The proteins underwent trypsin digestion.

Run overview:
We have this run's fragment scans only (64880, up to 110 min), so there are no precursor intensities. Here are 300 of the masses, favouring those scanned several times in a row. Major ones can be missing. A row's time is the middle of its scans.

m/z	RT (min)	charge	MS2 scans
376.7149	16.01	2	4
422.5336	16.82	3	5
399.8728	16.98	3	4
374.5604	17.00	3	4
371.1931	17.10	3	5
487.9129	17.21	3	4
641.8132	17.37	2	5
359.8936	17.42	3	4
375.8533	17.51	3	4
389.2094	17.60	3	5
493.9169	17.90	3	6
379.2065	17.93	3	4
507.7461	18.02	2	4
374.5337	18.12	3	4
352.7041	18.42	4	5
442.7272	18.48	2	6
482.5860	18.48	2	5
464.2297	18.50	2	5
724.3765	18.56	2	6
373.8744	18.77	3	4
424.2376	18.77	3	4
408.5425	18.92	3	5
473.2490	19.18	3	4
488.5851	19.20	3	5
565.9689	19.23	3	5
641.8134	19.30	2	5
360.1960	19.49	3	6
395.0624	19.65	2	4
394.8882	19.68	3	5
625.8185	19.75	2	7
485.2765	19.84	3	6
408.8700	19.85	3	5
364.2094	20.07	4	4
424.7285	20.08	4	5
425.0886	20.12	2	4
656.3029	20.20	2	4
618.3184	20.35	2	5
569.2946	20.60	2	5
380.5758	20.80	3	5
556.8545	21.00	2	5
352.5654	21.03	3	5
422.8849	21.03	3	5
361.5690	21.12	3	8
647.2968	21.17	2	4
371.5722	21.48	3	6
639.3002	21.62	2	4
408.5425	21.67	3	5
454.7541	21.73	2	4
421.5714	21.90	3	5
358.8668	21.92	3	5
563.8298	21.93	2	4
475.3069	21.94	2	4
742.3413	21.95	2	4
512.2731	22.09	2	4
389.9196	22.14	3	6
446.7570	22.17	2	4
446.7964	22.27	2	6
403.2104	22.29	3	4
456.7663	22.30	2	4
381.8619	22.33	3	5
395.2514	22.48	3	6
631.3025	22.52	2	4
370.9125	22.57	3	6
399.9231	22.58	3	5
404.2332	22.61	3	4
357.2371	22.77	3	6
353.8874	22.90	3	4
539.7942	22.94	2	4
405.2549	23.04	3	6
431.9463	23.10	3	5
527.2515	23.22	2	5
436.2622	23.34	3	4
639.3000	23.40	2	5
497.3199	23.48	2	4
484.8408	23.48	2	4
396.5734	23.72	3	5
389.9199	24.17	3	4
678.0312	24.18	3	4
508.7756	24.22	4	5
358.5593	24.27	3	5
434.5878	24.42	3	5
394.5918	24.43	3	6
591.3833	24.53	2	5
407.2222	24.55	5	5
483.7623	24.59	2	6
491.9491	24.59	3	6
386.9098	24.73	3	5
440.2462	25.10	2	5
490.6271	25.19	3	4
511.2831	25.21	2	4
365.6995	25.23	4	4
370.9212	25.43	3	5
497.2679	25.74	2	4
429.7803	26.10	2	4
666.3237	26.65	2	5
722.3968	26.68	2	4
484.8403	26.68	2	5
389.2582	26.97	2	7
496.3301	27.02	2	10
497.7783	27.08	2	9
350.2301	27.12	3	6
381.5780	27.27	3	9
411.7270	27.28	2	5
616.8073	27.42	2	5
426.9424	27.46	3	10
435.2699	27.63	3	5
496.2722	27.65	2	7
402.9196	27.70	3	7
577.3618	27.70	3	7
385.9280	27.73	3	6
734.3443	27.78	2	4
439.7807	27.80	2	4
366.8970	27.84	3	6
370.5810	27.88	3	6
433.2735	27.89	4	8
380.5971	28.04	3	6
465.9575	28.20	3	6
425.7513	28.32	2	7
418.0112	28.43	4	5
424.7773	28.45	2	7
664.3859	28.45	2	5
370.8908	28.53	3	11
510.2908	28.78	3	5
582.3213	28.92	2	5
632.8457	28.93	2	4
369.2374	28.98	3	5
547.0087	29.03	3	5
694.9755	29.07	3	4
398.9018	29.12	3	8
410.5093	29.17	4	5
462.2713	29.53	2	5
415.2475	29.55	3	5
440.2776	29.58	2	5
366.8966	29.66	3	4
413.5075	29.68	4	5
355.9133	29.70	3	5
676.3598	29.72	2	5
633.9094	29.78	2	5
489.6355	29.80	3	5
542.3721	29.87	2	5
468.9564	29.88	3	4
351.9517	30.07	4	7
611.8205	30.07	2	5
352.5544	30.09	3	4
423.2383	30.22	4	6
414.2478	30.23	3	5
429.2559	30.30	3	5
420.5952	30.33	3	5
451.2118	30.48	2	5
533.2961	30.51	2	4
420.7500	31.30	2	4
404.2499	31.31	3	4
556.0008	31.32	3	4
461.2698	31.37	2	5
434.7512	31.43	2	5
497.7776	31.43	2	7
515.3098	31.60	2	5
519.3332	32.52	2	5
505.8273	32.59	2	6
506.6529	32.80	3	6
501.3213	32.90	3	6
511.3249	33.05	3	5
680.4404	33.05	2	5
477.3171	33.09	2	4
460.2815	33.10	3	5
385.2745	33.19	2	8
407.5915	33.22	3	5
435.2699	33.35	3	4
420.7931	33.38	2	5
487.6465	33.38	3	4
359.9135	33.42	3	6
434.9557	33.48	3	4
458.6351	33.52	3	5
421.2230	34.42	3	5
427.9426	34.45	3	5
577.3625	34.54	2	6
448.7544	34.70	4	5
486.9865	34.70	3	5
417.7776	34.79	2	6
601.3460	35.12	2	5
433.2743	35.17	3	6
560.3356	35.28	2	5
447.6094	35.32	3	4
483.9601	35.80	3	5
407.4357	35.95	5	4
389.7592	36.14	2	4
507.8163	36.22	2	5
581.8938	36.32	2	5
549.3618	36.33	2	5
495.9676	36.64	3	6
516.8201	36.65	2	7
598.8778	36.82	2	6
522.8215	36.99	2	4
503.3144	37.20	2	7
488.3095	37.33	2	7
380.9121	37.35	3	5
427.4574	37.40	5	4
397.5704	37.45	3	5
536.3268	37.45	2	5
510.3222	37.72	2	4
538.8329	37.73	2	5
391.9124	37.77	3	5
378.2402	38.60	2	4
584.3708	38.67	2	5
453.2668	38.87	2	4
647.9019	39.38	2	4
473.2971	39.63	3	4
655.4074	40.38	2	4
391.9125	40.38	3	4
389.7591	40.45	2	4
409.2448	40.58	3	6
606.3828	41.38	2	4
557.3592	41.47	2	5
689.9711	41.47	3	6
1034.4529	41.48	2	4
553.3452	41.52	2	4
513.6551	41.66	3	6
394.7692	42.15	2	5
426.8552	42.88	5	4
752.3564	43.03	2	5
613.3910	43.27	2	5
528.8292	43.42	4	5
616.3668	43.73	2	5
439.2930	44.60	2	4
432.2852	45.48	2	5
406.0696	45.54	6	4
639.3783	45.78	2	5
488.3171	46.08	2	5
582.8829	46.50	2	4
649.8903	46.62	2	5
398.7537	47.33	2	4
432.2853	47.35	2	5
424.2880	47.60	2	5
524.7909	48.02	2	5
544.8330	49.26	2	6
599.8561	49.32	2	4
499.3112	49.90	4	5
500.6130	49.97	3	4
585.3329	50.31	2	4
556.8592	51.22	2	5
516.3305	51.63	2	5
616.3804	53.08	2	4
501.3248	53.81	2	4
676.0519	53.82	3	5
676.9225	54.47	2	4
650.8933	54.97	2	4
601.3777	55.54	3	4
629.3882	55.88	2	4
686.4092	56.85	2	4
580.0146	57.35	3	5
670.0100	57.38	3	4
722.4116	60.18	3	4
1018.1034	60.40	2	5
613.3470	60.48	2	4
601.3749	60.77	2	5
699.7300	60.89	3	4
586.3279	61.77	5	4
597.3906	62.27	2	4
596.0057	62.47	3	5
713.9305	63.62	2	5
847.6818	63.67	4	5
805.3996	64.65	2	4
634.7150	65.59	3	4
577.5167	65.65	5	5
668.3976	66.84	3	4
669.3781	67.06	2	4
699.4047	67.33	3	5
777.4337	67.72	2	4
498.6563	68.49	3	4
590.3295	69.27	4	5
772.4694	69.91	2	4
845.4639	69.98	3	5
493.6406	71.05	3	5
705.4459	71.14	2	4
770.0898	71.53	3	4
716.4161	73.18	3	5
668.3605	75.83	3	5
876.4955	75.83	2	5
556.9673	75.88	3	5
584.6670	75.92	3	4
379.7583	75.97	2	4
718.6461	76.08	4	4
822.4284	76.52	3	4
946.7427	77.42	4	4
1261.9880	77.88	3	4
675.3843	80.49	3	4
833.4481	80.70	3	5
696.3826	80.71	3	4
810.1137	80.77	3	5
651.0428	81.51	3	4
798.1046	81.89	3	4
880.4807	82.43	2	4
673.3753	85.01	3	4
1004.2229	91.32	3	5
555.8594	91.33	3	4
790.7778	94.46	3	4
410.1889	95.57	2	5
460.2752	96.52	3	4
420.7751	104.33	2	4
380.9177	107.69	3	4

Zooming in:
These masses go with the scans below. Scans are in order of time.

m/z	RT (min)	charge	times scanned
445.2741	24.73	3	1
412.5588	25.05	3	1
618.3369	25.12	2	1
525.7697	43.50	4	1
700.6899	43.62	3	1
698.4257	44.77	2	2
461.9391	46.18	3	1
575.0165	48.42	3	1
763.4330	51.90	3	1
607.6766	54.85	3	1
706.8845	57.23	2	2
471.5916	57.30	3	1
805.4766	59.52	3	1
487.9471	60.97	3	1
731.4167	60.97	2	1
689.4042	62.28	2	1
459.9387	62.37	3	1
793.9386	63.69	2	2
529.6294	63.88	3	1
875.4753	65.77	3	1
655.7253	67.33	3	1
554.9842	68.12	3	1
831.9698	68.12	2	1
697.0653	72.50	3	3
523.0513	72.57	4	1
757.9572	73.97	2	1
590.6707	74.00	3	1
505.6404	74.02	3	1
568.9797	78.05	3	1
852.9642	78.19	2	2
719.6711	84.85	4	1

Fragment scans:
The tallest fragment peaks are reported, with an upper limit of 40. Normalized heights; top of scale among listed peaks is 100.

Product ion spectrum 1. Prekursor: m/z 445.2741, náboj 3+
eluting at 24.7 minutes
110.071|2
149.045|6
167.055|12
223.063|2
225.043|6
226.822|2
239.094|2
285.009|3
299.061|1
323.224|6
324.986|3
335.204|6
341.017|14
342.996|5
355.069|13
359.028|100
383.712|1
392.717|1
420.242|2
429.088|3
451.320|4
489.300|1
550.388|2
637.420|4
Annotation:
y1: 451.320
y2: 550.388
y3: 637.420
b2: 489.300
b5^2: 392.717
b5-H2O^2: 383.712
Imm-H: 110.071
Proposed sequence: [TMTpro]-PSAHSVK[TMTpro] (90%)

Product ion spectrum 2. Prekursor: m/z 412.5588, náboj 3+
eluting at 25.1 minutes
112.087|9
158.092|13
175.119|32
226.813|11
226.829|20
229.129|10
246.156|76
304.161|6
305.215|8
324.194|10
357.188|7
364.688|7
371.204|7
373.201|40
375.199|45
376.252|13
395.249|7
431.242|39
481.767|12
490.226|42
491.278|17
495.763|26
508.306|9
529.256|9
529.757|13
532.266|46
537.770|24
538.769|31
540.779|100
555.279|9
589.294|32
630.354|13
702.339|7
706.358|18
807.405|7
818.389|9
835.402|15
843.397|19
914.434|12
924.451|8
Annotation:
y1: 175.119
y2: 246.156
y3: 375.199
y4: 490.226
y5: 589.294
y6^2: 373.201
b1: 376.252
b2: 491.278
b3^2: 324.194
b5^2: 431.242
b6^2: 495.763
y1-NH3: 158.092
y2-NH3: 229.129
y3-H2O: 357.188
y6-NH3^2: 364.688
y7-NH3: 843.397
b3-NH3: 630.354
internal DRV: 371.204
Imm-R-NH3: 112.087
intact tag: 305.215
Proposed sequence: [TMTpro]-ADRVDEAR (99%)

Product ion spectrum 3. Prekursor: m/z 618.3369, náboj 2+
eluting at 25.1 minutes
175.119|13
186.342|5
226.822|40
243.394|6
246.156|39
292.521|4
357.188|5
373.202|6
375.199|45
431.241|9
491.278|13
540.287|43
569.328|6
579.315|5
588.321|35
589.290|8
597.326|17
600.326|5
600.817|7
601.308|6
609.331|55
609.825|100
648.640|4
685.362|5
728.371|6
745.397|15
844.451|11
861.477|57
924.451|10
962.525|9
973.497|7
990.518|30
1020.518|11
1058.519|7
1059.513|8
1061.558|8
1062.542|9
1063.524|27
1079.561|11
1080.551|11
Same neutral mass as scan 2, at another charge and at about the same time. Shared peaks include scan 2's b2, b5^2, y1, y2, y3, y5 and y6^2.
Annotation:
y1: 175.119
y2: 246.156
y3: 375.199
y5: 589.290
y6: 745.397
y6^2: 373.202
b2: 491.278
b5: 861.477
b5^2: 431.241
b6: 990.518
b7: 1061.558
y3-H2O: 357.188
y6-NH3: 728.371
b5-NH3: 844.451
b6-NH3: 973.497
a6: 962.525
p-H2O^2: 609.331
p-NH3^2: 609.825
Proposed sequence: [TMTpro]-ADRVDEAR (98%)

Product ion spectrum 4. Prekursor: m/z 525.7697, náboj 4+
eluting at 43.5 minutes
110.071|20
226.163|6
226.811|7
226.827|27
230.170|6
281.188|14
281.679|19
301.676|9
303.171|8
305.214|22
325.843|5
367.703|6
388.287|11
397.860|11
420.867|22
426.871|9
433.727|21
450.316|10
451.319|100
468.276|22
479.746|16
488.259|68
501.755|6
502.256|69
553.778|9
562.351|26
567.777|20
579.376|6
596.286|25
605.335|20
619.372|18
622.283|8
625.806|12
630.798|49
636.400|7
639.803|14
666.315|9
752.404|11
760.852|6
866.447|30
Annotation:
y1: 451.319
y1^2: 226.163
y2: 579.376
y3: 636.400
b1: 468.276
b2: 605.335
b2^2: 303.171
b3: 752.404
b4: 866.447
b4^2: 433.727
b5^2: 502.256
b6^2: 567.777
b7^2: 596.286
b7^3: 397.860
b8^2: 639.803
b8^3: 426.871
y2-NH3: 562.351
y2-NH3^2: 281.679
y3-NH3: 619.372
b3-H2O^2: 367.703
b8-H2O^2: 630.798
b9-H2O^2: 666.315
Imm-H: 110.071
intact tag: 305.214
Proposed sequence: [TMTpro]-YHFNHMGSAN[Deamidated]GQK[TMTpro] (90%)

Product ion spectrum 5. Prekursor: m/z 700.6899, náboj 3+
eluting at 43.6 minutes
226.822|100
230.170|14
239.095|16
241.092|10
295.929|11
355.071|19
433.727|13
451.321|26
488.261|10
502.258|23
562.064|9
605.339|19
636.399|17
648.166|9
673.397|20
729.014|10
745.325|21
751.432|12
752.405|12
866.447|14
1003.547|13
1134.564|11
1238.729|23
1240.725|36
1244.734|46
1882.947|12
The same neutral mass as scan 4, at another charge and at about the same time. Shared peaks include scan 4's b2, b3, b4, b4^2, b5^2, y1 and y3.
Annotation:
y1: 451.321
y3: 636.399
y4: 751.432
b2: 605.339
b3: 752.405
b4: 866.447
b4^2: 433.727
b5^2: 502.258
b6: 1134.564
Proposed sequence: [TMTpro]-YHFNHMGSAN[Deamidated]GQK[TMTpro] (90%)

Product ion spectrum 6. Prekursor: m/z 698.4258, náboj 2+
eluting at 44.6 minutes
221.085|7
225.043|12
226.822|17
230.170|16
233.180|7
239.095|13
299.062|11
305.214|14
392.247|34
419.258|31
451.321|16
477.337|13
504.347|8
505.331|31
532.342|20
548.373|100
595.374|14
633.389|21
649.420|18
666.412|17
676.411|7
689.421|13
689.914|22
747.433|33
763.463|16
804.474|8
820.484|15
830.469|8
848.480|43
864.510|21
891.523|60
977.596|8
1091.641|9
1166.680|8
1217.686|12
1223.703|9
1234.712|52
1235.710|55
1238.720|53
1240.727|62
Annotation:
y1: 451.321
y2: 548.373
y3: 649.420
y4: 763.463
y5: 864.510
y6: 977.596
b1: 419.258
b2: 532.342
b3: 633.389
b4: 747.433
b5: 848.480
b5-H2O: 830.469
a2: 504.347
a5: 820.484
p-H2O^2: 689.421
p-NH3^2: 689.914
intact tag: 305.214
Proposed sequence: [TMTpro]-NLTNTPK[TMTpro] (99%)

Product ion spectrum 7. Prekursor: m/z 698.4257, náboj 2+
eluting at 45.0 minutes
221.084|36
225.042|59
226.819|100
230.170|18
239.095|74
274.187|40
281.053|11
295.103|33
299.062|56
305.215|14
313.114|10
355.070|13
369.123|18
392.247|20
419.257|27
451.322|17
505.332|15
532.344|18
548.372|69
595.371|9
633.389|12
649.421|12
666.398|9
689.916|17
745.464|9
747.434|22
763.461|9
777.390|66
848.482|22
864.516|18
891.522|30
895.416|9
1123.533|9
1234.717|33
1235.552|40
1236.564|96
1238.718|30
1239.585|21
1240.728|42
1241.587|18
Same precursor as scan 6 and at about the same time. Shared peaks include that scan's b3, b4, b5, y1, y2, y3, y4 and y5.
Annotation:
y1: 451.322
y2: 548.372
y3: 649.421
y4: 763.461
y5: 864.516
b1: 419.257
b2: 532.344
b3: 633.389
b4: 747.434
b5: 848.482
y4-H2O: 745.464
p-NH3^2: 689.916
intact tag: 305.215
Proposed sequence: [TMTpro]-NLTNTPK[TMTpro] (99%)

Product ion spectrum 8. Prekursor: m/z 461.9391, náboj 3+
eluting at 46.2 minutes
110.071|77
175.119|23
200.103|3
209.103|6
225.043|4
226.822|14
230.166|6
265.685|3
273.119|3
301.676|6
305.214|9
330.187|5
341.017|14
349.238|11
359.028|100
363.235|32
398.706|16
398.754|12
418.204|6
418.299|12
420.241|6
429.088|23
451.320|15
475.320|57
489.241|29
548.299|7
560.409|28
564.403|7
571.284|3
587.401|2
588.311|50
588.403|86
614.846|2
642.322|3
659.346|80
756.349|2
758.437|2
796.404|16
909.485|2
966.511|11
Annotation:
y1: 175.119
y3: 418.204
y4: 489.241
y5: 588.311
y6: 659.346
y7: 796.404
y7^2: 398.706
y8: 909.485
y9: 966.511
b1: 418.299
b2: 475.320
b3: 588.403
b4^2: 363.235
b5^2: 398.754
y2-NH3: 273.119
y5-NH3: 571.284
y6-NH3: 642.322
a3: 560.409
internal AQ: 200.103
internal HA: 209.103
Imm-H: 110.071
intact tag: 305.214
Proposed sequence: [TMTpro]-IGLHAVAQDR (99%)

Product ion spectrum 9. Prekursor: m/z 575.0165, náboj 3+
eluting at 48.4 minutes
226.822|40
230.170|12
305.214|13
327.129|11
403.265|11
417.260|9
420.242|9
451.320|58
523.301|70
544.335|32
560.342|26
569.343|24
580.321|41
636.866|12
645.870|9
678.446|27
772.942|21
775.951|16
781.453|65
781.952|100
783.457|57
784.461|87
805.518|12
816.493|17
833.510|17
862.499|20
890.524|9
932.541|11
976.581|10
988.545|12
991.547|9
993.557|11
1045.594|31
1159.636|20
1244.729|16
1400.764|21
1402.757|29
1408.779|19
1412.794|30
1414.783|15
Annotation:
y1: 451.320
y3: 678.446
y5: 890.524
b5: 833.510
b5^2: 417.260
b7: 1045.594
b7^2: 523.301
b8: 1159.636
b8^2: 580.321
b9^2: 636.866
b5-NH3: 816.493
a5: 805.518
p-NH3^3: 569.343
internal PDN: 327.129
intact tag: 305.214
Proposed sequence: [TMTpro]-RITGTPDNLK[TMTpro] (90%)

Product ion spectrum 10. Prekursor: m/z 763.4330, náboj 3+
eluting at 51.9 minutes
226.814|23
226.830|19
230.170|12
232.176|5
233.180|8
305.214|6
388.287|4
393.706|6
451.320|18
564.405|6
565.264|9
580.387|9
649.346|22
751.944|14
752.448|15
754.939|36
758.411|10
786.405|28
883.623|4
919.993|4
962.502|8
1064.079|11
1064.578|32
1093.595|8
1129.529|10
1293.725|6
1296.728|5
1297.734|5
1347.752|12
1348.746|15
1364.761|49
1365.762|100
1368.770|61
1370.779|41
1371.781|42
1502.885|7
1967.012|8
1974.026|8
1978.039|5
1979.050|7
Annotation:
y1: 451.320
y2: 883.623
y4^2: 580.387
y7: 1502.885
y7^2: 751.944
b4: 649.346
b5: 786.405
b5^2: 393.706
b8: 1129.529
b8^2: 565.264
a5: 758.411
intact tag: 305.214
y7^2 M+1: 752.448
Proposed sequence: [TMTpro]-GGTEHPMDLYK[TMTpro]K[TMTpro] (90%)

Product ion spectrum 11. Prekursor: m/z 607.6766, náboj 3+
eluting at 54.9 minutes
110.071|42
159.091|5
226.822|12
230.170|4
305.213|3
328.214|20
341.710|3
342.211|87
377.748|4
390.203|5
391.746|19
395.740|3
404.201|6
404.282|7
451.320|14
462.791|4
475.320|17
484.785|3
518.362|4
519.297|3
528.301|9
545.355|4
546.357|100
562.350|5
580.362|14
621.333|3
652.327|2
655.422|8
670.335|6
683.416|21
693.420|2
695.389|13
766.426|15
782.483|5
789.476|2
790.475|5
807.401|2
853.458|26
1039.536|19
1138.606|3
Annotation:
y1: 451.320
y2: 580.362
y3: 695.389
y4: 766.426
y5: 853.458
y6: 1039.536
y7: 1138.606
b1: 404.282
b2: 475.320
b3: 546.357
b4: 683.416
b4^2: 342.211
b5: 782.483
b5^2: 391.746
b6^2: 484.785
b7^2: 528.301
b9^2: 621.333
y2-H2O: 562.350
b7-H2O^2: 519.297
a3: 518.362
a4: 655.422
Imm-H: 110.071
Imm-W: 159.091
intact tag: 305.213
Proposed sequence: [TMTpro]-VAAHVWSADEK[TMTpro] (99%)
Likely interfering peptide: [TMTpro]-YDSHLLPGGQK[TMTpro], charge 3, m/z 608.35; its peaks: b3 670.335, y4 693.420, y5 790.475, b4 807.401

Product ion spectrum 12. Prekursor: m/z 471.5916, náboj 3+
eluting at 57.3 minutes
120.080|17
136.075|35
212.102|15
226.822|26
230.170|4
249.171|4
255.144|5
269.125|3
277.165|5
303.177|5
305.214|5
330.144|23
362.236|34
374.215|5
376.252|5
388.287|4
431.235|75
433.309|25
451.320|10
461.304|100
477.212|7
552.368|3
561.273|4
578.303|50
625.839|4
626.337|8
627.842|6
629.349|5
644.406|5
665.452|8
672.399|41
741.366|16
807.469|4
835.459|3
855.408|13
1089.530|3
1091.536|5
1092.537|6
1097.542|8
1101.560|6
Annotation:
y2: 303.177
y3: 374.215
y4: 431.235
y5: 578.303
y6: 741.366
y7: 855.408
b1: 362.236
b2: 461.304
b4: 672.399
b5: 835.459
y5-NH3: 561.273
a2: 433.309
a4: 644.406
a5: 807.469
internal PN: 212.102
Imm-F: 120.080
Imm-Y: 136.075
intact tag: 305.214
Proposed sequence: [TMTpro]-GVPNYFGAQR (99%)

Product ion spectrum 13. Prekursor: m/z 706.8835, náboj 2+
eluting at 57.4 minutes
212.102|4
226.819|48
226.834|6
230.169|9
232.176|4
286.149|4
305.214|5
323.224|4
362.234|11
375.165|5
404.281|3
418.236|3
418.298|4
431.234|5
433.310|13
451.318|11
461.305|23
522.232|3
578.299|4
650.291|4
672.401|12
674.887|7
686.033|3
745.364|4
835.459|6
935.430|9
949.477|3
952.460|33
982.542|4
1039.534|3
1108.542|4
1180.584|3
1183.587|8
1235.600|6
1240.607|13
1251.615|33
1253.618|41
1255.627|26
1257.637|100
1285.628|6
Same neutral mass as scan 12, in a different charge state and at about the same time. Shared peaks include that scan's b1, b2, b4, b5, y4 and y5.
Annotation:
y4: 431.234
y5: 578.299
y8: 952.460
b1: 362.234
b2: 461.305
b4: 672.401
b5: 835.459
b6: 982.542
b7: 1039.534
y2-NH3: 286.149
y8-NH3: 935.430
a2: 433.310
internal PNY: 375.165
internal PNYF: 522.232
internal PNYFGA: 650.291
intact tag: 305.214
Proposed sequence: [TMTpro]-GVPNYFGAQR (99%)

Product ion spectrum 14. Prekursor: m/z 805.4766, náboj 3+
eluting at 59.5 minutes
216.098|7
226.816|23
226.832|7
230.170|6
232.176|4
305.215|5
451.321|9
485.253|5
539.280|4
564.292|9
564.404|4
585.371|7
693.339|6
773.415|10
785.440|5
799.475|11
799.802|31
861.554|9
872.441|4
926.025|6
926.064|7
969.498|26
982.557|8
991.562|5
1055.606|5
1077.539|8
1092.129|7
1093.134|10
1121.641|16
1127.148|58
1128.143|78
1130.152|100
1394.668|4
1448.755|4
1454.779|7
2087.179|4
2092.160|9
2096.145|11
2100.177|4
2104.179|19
Annotation:
y1: 451.321
y2: 564.404
y10^2: 861.554
y11^2: 926.064
b3: 564.292
b4: 693.339
b7: 1077.539
b7^2: 539.280
b12^2: 926.025
b13^2: 982.557
p-H2O^3: 799.475
p-NH3^3: 799.802
intact tag: 305.215
Proposed sequence: [TMTpro]-GSDELRDK[TMTpro]VNGALK[TMTpro] (90%)

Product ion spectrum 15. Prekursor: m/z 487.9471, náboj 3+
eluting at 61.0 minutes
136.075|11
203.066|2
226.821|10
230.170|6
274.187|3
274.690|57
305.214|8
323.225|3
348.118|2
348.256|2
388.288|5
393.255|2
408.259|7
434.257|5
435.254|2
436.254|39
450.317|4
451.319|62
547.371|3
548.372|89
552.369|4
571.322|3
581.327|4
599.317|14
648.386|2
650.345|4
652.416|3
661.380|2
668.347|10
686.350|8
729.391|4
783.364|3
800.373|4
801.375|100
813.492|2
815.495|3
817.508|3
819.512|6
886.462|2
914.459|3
Annotation:
y1: 451.319
y2: 548.372
y2^2: 274.690
b1: 436.254
b2: 599.317
b3: 686.350
b4: 801.375
b5: 914.459
b4-H2O: 783.364
a1: 408.259
a2: 571.322
a5: 886.462
internal SD: 203.066
Imm-Y: 136.075
intact tag: 305.214
Proposed sequence: [TMTpro]-MYSDLPK[TMTpro] (99%)

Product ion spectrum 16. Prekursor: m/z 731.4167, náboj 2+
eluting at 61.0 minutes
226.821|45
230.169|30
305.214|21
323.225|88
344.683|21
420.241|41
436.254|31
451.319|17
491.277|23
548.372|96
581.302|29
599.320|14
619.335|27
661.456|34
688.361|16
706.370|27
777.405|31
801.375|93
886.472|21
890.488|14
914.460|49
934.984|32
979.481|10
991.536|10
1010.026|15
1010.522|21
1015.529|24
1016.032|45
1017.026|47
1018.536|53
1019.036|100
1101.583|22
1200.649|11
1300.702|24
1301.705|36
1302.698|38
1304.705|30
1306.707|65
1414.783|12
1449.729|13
The same neutral mass as scan 15, at another charge and at about the same time. Shared peaks include scan 15's b1, b2, b4, b5, y1 and y2.
Annotation:
y1: 451.319
y2: 548.372
y3: 661.456
b1: 436.254
b2: 599.320
b4: 801.375
b5: 914.460
b2-H2O: 581.302
intact tag: 305.214
Proposed sequence: [TMTpro]-MYSDLPK[TMTpro] (99%)

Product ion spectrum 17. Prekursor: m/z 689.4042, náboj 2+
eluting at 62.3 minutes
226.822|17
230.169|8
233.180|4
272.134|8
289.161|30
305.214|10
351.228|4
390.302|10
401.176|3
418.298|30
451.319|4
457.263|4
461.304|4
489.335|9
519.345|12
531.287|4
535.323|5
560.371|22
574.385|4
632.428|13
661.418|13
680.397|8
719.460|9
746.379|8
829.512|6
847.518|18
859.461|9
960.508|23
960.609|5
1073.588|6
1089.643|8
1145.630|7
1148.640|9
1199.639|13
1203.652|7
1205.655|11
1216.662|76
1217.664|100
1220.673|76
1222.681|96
Annotation:
y2: 289.161
y4: 531.287
y6: 746.379
y7: 859.461
y8: 960.508
b1: 418.298
b2: 519.345
b3: 632.428
b4: 719.460
b5: 847.518
b6: 960.609
b7: 1089.643
y2-NH3: 272.134
y3-NH3: 401.176
b5-H2O: 829.512
a1: 390.302
p-H2O^2: 680.397
intact tag: 305.214
Proposed sequence: [TMTpro]-LTLSQIENR (99%)

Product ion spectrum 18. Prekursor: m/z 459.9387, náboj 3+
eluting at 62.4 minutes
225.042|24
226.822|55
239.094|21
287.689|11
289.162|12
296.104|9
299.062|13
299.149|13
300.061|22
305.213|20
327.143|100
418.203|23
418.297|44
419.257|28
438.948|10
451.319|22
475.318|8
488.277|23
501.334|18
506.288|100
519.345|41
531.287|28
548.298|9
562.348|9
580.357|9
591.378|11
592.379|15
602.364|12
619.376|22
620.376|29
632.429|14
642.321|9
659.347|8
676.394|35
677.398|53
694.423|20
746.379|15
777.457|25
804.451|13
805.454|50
Same neutral mass as scan 17, at another charge and at about the same time. Shared peaks include that scan's b1, b2, b3, y2, y4 and y6.
Annotation:
y2: 289.162
y3: 418.203
y4: 531.287
y5: 659.347
y6: 746.379
b1: 418.297
b2: 519.345
b3: 632.429
y5-NH3: 642.321
b2-H2O: 501.334
intact tag: 305.213
Proposed sequence: [TMTpro]-LTLSQIENR (99%)

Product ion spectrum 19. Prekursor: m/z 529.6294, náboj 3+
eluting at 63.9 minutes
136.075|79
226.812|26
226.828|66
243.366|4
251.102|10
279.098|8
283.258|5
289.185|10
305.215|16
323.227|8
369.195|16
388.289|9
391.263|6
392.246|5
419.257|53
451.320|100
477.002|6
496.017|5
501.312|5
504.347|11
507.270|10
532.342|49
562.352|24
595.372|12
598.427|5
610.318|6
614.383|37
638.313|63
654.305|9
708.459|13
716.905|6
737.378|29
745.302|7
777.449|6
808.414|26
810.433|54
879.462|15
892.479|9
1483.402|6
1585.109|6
Annotation:
y1: 451.320
y2: 614.383
y3: 777.449
y4: 892.479
b1: 419.257
b2: 532.342
b4: 810.433
a1: 391.263
a2: 504.347
internal YD-CO: 251.102
internal YD: 279.098
Imm-Y: 136.075
intact tag: 305.215
Proposed sequence: [TMTpro]-NIYDYYK[TMTpro] (99%)

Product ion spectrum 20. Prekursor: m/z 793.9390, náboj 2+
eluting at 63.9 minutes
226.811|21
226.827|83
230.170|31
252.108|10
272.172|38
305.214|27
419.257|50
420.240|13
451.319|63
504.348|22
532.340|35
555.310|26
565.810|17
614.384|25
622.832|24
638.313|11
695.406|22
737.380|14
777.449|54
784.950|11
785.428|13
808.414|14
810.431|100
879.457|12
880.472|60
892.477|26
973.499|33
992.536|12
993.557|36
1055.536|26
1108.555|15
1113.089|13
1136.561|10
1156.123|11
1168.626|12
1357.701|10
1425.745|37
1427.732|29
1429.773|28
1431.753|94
Same neutral mass as scan 19, in a different charge state and at about the same time. Recurring here: that scan's b1, b2, b4, y1, y2, y3 and y4.
Annotation:
y1: 451.319
y2: 614.384
y3: 777.449
y4: 892.477
y5: 1055.536
y6: 1168.626
b1: 419.257
b2: 532.340
b3: 695.406
b4: 810.431
b5: 973.499
b6: 1136.561
a2: 504.348
p-NH3^2: 785.428
intact tag: 305.214
Proposed sequence: [TMTpro]-NIYDYYK[TMTpro] (99%)

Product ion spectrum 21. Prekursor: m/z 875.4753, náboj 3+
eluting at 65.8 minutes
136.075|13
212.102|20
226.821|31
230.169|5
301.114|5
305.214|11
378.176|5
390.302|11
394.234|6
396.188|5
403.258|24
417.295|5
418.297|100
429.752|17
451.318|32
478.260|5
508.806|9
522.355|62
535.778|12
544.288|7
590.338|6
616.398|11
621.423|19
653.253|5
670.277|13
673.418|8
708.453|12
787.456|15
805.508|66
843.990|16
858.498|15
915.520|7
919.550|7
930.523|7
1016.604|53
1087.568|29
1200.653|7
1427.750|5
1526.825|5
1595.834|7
Annotation:
y1: 451.318
y2: 522.355
y3: 621.423
y4: 708.453
y5: 805.508
y5^2: 403.258
y6: 919.550
y7: 1016.604
y7^2: 508.806
y8^2: 590.338
b1: 418.297
b3: 616.398
b4: 673.418
b5: 787.456
b6: 858.498
b7: 915.520
b9: 1087.568
b10: 1200.653
b13-H2O: 1427.750
a1: 390.302
internal PN: 212.102
internal AGGD: 301.114
internal PNPS: 396.188
Imm-Y: 136.075
intact tag: 305.214
Proposed sequence: [TMTpro]-IPTGNAGGDLSGTYPNPSVAK[TMTpro] (99%)

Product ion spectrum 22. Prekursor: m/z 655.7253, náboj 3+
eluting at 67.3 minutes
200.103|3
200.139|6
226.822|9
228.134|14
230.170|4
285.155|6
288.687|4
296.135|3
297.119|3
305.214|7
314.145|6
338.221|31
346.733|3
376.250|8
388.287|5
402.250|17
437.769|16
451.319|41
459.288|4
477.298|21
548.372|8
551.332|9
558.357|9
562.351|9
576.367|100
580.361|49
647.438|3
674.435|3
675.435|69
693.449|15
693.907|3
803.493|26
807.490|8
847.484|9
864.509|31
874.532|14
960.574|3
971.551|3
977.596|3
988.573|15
Annotation:
y1: 451.319
y2: 580.361
y3: 693.449
y4: 807.490
y5: 864.509
y6: 977.596
b1: 376.250
b2: 477.298
b3: 576.367
b4: 675.435
b5: 803.493
b6: 874.532
b7: 988.573
y2-H2O: 562.351
y3-H2O^2: 338.221
y5-NH3: 847.484
y6-NH3: 960.574
b2-H2O: 459.288
b3-H2O: 558.357
b7-NH3: 971.551
a3: 548.372
a4: 647.438
internal QA: 200.103
internal VQ-CO: 200.139
internal VQ: 228.134
internal NIG: 285.155
internal QAN: 314.145
intact tag: 305.214
Proposed sequence: [TMTpro]-ATVVQANIGNLEK[TMTpro] (99%)

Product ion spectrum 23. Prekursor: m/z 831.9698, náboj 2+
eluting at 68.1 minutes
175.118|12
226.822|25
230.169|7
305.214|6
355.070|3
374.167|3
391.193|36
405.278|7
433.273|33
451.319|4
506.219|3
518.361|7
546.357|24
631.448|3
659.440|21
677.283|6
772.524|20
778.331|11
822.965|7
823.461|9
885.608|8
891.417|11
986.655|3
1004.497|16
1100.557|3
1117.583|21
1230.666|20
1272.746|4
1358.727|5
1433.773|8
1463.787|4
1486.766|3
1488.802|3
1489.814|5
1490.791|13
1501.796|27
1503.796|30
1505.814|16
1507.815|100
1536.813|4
Annotation:
y1: 175.118
y3: 391.193
y4: 506.219
y6: 677.283
y7: 778.331
y8: 891.417
y9: 1004.497
y10: 1117.583
y11: 1230.666
b1: 433.273
b2: 546.357
b3: 659.440
b4: 772.524
b5: 885.608
b6: 986.655
b9: 1272.746
y3-NH3: 374.167
y10-NH3: 1100.557
a1: 405.278
a2: 518.361
a3: 631.448
p-H2O^2: 822.965
p-NH3^2: 823.461
intact tag: 305.214
Proposed sequence: [TMTpro]-QIILLTGNDSER (99%)

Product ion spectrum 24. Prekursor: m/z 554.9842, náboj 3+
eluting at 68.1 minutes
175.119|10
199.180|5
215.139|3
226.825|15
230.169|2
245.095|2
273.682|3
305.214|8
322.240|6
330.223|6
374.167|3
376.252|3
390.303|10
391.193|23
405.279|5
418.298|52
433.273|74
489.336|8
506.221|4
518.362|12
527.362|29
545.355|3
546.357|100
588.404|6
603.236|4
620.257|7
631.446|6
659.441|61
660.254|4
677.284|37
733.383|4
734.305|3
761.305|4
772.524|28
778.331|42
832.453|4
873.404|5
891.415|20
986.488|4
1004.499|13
The same neutral mass as scan 23, at another charge and at about the same time. The peaks in common include that scan's b4, y1, y3, y4, y6, y7, y8 and y9.
Annotation:
y1: 175.119
y3: 391.193
y4: 506.221
y5: 620.257
y6: 677.284
y7: 778.331
y8: 891.415
y9: 1004.499
b1: 433.273
b2: 546.357
b3: 659.441
b4: 772.524
y3-NH3: 374.167
y5-NH3: 603.236
y6-NH3: 660.254
y7-NH3: 761.305
y8-H2O: 873.404
y9-H2O: 986.488
a1: 405.279
a2: 518.362
a3: 631.446
internal LT: 215.139
intact tag: 305.214
Proposed sequence: [TMTpro]-QIILLTGNDSER (99%)

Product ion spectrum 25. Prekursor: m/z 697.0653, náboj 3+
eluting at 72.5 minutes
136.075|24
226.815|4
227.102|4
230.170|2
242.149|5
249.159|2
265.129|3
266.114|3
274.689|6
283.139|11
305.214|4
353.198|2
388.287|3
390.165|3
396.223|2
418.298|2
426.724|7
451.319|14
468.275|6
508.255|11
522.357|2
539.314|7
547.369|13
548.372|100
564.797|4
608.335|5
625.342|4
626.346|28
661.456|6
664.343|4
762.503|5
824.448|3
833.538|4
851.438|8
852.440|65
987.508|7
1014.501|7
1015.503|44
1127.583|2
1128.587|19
Annotation:
y1: 451.319
y2: 548.372
y2^2: 274.689
y3: 661.456
y4: 762.503
y5: 833.538
b1: 468.275
b2: 539.314
b3: 626.346
b5: 852.440
b6: 1015.503
b7: 1128.587
b3-H2O: 608.335
a5: 824.448
a6: 987.508
internal PE: 227.102
internal IQ: 242.149
internal PEY: 390.165
Imm-Y: 136.075
intact tag: 305.214
Proposed sequence: [TMTpro]-YASPEYIQATLPK[TMTpro] (99%)

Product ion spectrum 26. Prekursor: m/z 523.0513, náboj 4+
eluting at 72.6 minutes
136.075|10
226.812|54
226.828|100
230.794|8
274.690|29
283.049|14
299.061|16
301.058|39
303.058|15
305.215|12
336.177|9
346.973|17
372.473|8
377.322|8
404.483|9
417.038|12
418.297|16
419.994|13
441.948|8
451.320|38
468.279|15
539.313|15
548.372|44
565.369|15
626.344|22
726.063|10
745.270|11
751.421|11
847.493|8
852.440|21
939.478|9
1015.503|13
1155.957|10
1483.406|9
Same neutral mass as scan 25, at another charge and at about the same time. Shared peaks include that scan's b1, b2, b3, b5, b6, y1, y2 and y2^2.
Annotation:
y1: 451.320
y2: 548.372
y2^2: 274.690
b1: 468.279
b2: 539.313
b3: 626.344
b5: 852.440
b6: 1015.503
Imm-Y: 136.075
intact tag: 305.215
Proposed sequence: [TMTpro]-YASPEYIQATLPK[TMTpro] (99%)

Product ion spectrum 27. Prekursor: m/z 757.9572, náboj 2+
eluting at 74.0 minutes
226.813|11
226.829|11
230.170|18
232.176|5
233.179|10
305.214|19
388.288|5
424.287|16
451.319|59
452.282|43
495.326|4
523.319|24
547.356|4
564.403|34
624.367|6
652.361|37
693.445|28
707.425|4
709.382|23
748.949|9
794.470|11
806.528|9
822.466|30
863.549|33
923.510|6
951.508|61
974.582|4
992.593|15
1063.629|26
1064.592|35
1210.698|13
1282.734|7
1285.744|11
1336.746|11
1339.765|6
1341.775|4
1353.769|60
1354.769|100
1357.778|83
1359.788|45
Annotation:
y1: 451.319
y2: 564.403
y3: 693.445
y4: 806.528
y5: 863.549
y6: 992.593
y7: 1063.629
b1: 452.282
b2: 523.319
b3: 652.361
b4: 709.382
b5: 822.466
b6: 951.508
b7: 1064.592
y6-H2O: 974.582
a1: 424.287
a2: 495.326
a3: 624.367
a5: 794.470
a6: 923.510
p-H2O^2: 748.949
intact tag: 305.214
Proposed sequence: [TMTpro]-FAEGLEIK[TMTpro] (99%)

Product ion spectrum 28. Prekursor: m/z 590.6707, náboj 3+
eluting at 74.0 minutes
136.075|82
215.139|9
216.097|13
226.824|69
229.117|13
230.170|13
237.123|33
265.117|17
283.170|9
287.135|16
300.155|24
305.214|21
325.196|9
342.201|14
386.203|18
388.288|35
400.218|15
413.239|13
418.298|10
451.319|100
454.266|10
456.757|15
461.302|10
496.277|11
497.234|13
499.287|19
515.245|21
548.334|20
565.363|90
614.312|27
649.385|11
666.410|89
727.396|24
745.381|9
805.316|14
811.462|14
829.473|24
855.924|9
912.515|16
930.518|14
Annotation:
y1: 451.319
y2: 565.363
y3: 666.410
y4: 829.473
y5: 930.518
b4: 386.203
b5: 499.287
b6: 614.312
b7: 727.396
y2-NH3: 548.334
y3-NH3: 649.385
y3-NH3^2: 325.196
y4-H2O: 811.462
y5-H2O: 912.515
y5-H2O^2: 456.757
internal LT: 215.139
internal SQ: 216.097
internal LD: 229.117
internal TY-CO: 237.123
internal TY: 265.117
internal SQA: 287.135
internal ALD: 300.155
internal LDI: 342.201
internal SQAL: 400.218
internal ALDI: 413.239
Imm-Y: 136.075
intact tag: 305.214
Proposed sequence: VSQALDILTYTNK[TMTpro] (99%)

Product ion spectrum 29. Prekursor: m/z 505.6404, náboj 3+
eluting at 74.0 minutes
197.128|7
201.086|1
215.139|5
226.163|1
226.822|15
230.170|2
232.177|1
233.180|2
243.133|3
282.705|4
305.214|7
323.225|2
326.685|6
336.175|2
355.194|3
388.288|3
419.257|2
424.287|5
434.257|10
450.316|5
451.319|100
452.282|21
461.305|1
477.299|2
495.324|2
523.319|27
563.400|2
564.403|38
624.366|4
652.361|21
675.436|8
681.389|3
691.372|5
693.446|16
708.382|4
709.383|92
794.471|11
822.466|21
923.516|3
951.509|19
Same neutral mass as scan 27, in a different charge state and at about the same time. Recurring here: scan 27's b2, b3, b4, b5, b6, y1, y2 and y3.
Annotation:
y1: 451.319
y1^2: 226.163
y2: 564.403
y2^2: 282.705
y3: 693.446
b1: 452.282
b2: 523.319
b3: 652.361
b4: 709.383
b5: 822.466
b6: 951.509
y3-H2O: 675.436
b4-H2O: 691.372
a1: 424.287
a2: 495.324
a3: 624.366
a4: 681.389
a5: 794.471
a6: 923.516
internal AE: 201.086
internal LE-CO: 215.139
internal LE: 243.133
intact tag: 305.214
Proposed sequence: [TMTpro]-FAEGLEIK[TMTpro] (99%)

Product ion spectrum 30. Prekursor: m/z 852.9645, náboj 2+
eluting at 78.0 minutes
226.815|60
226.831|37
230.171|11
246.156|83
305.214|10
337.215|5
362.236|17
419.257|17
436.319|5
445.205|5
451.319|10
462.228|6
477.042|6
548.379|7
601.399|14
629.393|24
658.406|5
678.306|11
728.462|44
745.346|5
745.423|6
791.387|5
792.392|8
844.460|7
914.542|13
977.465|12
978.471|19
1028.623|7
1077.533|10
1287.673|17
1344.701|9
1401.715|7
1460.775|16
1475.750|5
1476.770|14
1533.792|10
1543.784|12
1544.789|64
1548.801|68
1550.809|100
Annotation:
y2: 246.156
y4: 462.228
y6: 678.306
y7: 791.387
y8: 977.465
b1: 362.236
b2: 419.257
b4: 629.393
b5: 728.462
b6: 914.542
y4-NH3: 445.205
a4: 601.399
p-NH3^2: 844.460
intact tag: 305.214
Proposed sequence: [TMTpro]-GGPIVWISETDAR (99%)

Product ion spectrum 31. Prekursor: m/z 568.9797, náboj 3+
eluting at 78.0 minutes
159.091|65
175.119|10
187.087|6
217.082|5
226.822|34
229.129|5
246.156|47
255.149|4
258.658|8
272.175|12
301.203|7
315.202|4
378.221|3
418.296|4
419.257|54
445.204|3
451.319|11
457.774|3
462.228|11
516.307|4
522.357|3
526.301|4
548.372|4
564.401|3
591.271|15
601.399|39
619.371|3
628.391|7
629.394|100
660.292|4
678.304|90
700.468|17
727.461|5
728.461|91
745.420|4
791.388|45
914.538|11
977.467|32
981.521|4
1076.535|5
The same neutral mass as scan 30, at another charge and at about the same time. Recurring here: scan 30's b4, b5, b6, y2, y4, y6, y7 and y8.
Annotation:
y1: 175.119
y2: 246.156
y4: 462.228
y5: 591.271
y6: 678.304
y7: 791.388
y8: 977.467
y9: 1076.535
b2: 419.257
b3: 516.307
b4: 629.394
b5: 728.461
b6: 914.538
y2-NH3: 229.129
y4-NH3: 445.204
y6-H2O: 660.292
a4: 601.399
a5: 700.468
internal SE: 217.082
Imm-W: 159.091
Proposed sequence: [TMTpro]-GGPIVWISETDAR (99%)

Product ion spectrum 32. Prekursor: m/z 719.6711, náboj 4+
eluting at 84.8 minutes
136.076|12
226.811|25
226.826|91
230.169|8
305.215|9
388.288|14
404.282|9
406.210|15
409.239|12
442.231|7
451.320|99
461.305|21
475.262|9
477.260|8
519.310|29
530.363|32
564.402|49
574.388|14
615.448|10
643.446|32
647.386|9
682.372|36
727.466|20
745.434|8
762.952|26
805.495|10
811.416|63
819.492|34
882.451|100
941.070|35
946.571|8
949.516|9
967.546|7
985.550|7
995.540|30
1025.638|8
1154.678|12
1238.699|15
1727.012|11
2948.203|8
Annotation:
y1: 451.320
y2: 564.402
y3: 727.466
y5: 985.550
y8: 1238.699
y11^2: 941.070
b1: 404.282
b2: 519.310
b3: 682.372
b4: 811.416
b5: 882.451
b6: 995.540
b8^2: 762.952
b9^2: 819.492
y5-H2O: 967.546
internal PK[TMTpro]: 530.363
internal IPK[TMTpro]: 643.446
Imm-Y: 136.076
intact tag: 305.215
Proposed sequence: [TMTpro]-VDYEAIPK[TMTpro]LPGVEEYIK[TMTpro] (99%)

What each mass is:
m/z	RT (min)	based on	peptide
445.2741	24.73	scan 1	[TMTpro]-PSAHSVK[TMTpro]
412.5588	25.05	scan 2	[TMTpro]-ADRVDEAR
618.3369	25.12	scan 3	[TMTpro]-ADRVDEAR
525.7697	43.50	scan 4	[TMTpro]-YHFNHMGSAN[Deamidated]GQK[TMTpro]
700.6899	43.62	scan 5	[TMTpro]-YHFNHMGSAN[Deamidated]GQK[TMTpro]
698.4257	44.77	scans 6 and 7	[TMTpro]-NLTNTPK[TMTpro]
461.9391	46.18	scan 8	[TMTpro]-IGLHAVAQDR
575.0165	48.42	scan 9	[TMTpro]-RITGTPDNLK[TMTpro]
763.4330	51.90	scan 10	[TMTpro]-GGTEHPMDLYK[TMTpro]K[TMTpro]
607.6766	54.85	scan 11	[TMTpro]-VAAHVWSADEK[TMTpro]
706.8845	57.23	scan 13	[TMTpro]-GVPNYFGAQR
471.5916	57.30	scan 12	[TMTpro]-GVPNYFGAQR
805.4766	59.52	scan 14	[TMTpro]-GSDELRDK[TMTpro]VNGALK[TMTpro]
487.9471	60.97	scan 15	[TMTpro]-MYSDLPK[TMTpro]
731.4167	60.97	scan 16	[TMTpro]-MYSDLPK[TMTpro]
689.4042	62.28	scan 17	[TMTpro]-LTLSQIENR
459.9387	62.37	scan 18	[TMTpro]-LTLSQIENR
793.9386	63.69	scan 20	[TMTpro]-NIYDYYK[TMTpro]
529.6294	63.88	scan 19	[TMTpro]-NIYDYYK[TMTpro]
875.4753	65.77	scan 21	[TMTpro]-IPTGNAGGDLSGTYPNPSVAK[TMTpro]
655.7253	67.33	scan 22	[TMTpro]-ATVVQANIGNLEK[TMTpro]
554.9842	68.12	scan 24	[TMTpro]-QIILLTGNDSER
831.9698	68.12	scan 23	[TMTpro]-QIILLTGNDSER
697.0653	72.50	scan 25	[TMTpro]-YASPEYIQATLPK[TMTpro]
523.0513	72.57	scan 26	[TMTpro]-YASPEYIQATLPK[TMTpro]
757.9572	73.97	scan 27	[TMTpro]-FAEGLEIK[TMTpro]
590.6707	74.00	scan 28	VSQALDILTYTNK[TMTpro]
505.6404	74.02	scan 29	[TMTpro]-FAEGLEIK[TMTpro]
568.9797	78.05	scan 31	[TMTpro]-GGPIVWISETDAR
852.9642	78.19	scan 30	[TMTpro]-GGPIVWISETDAR
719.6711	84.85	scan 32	[TMTpro]-VDYEAIPK[TMTpro]LPGVEEYIK[TMTpro]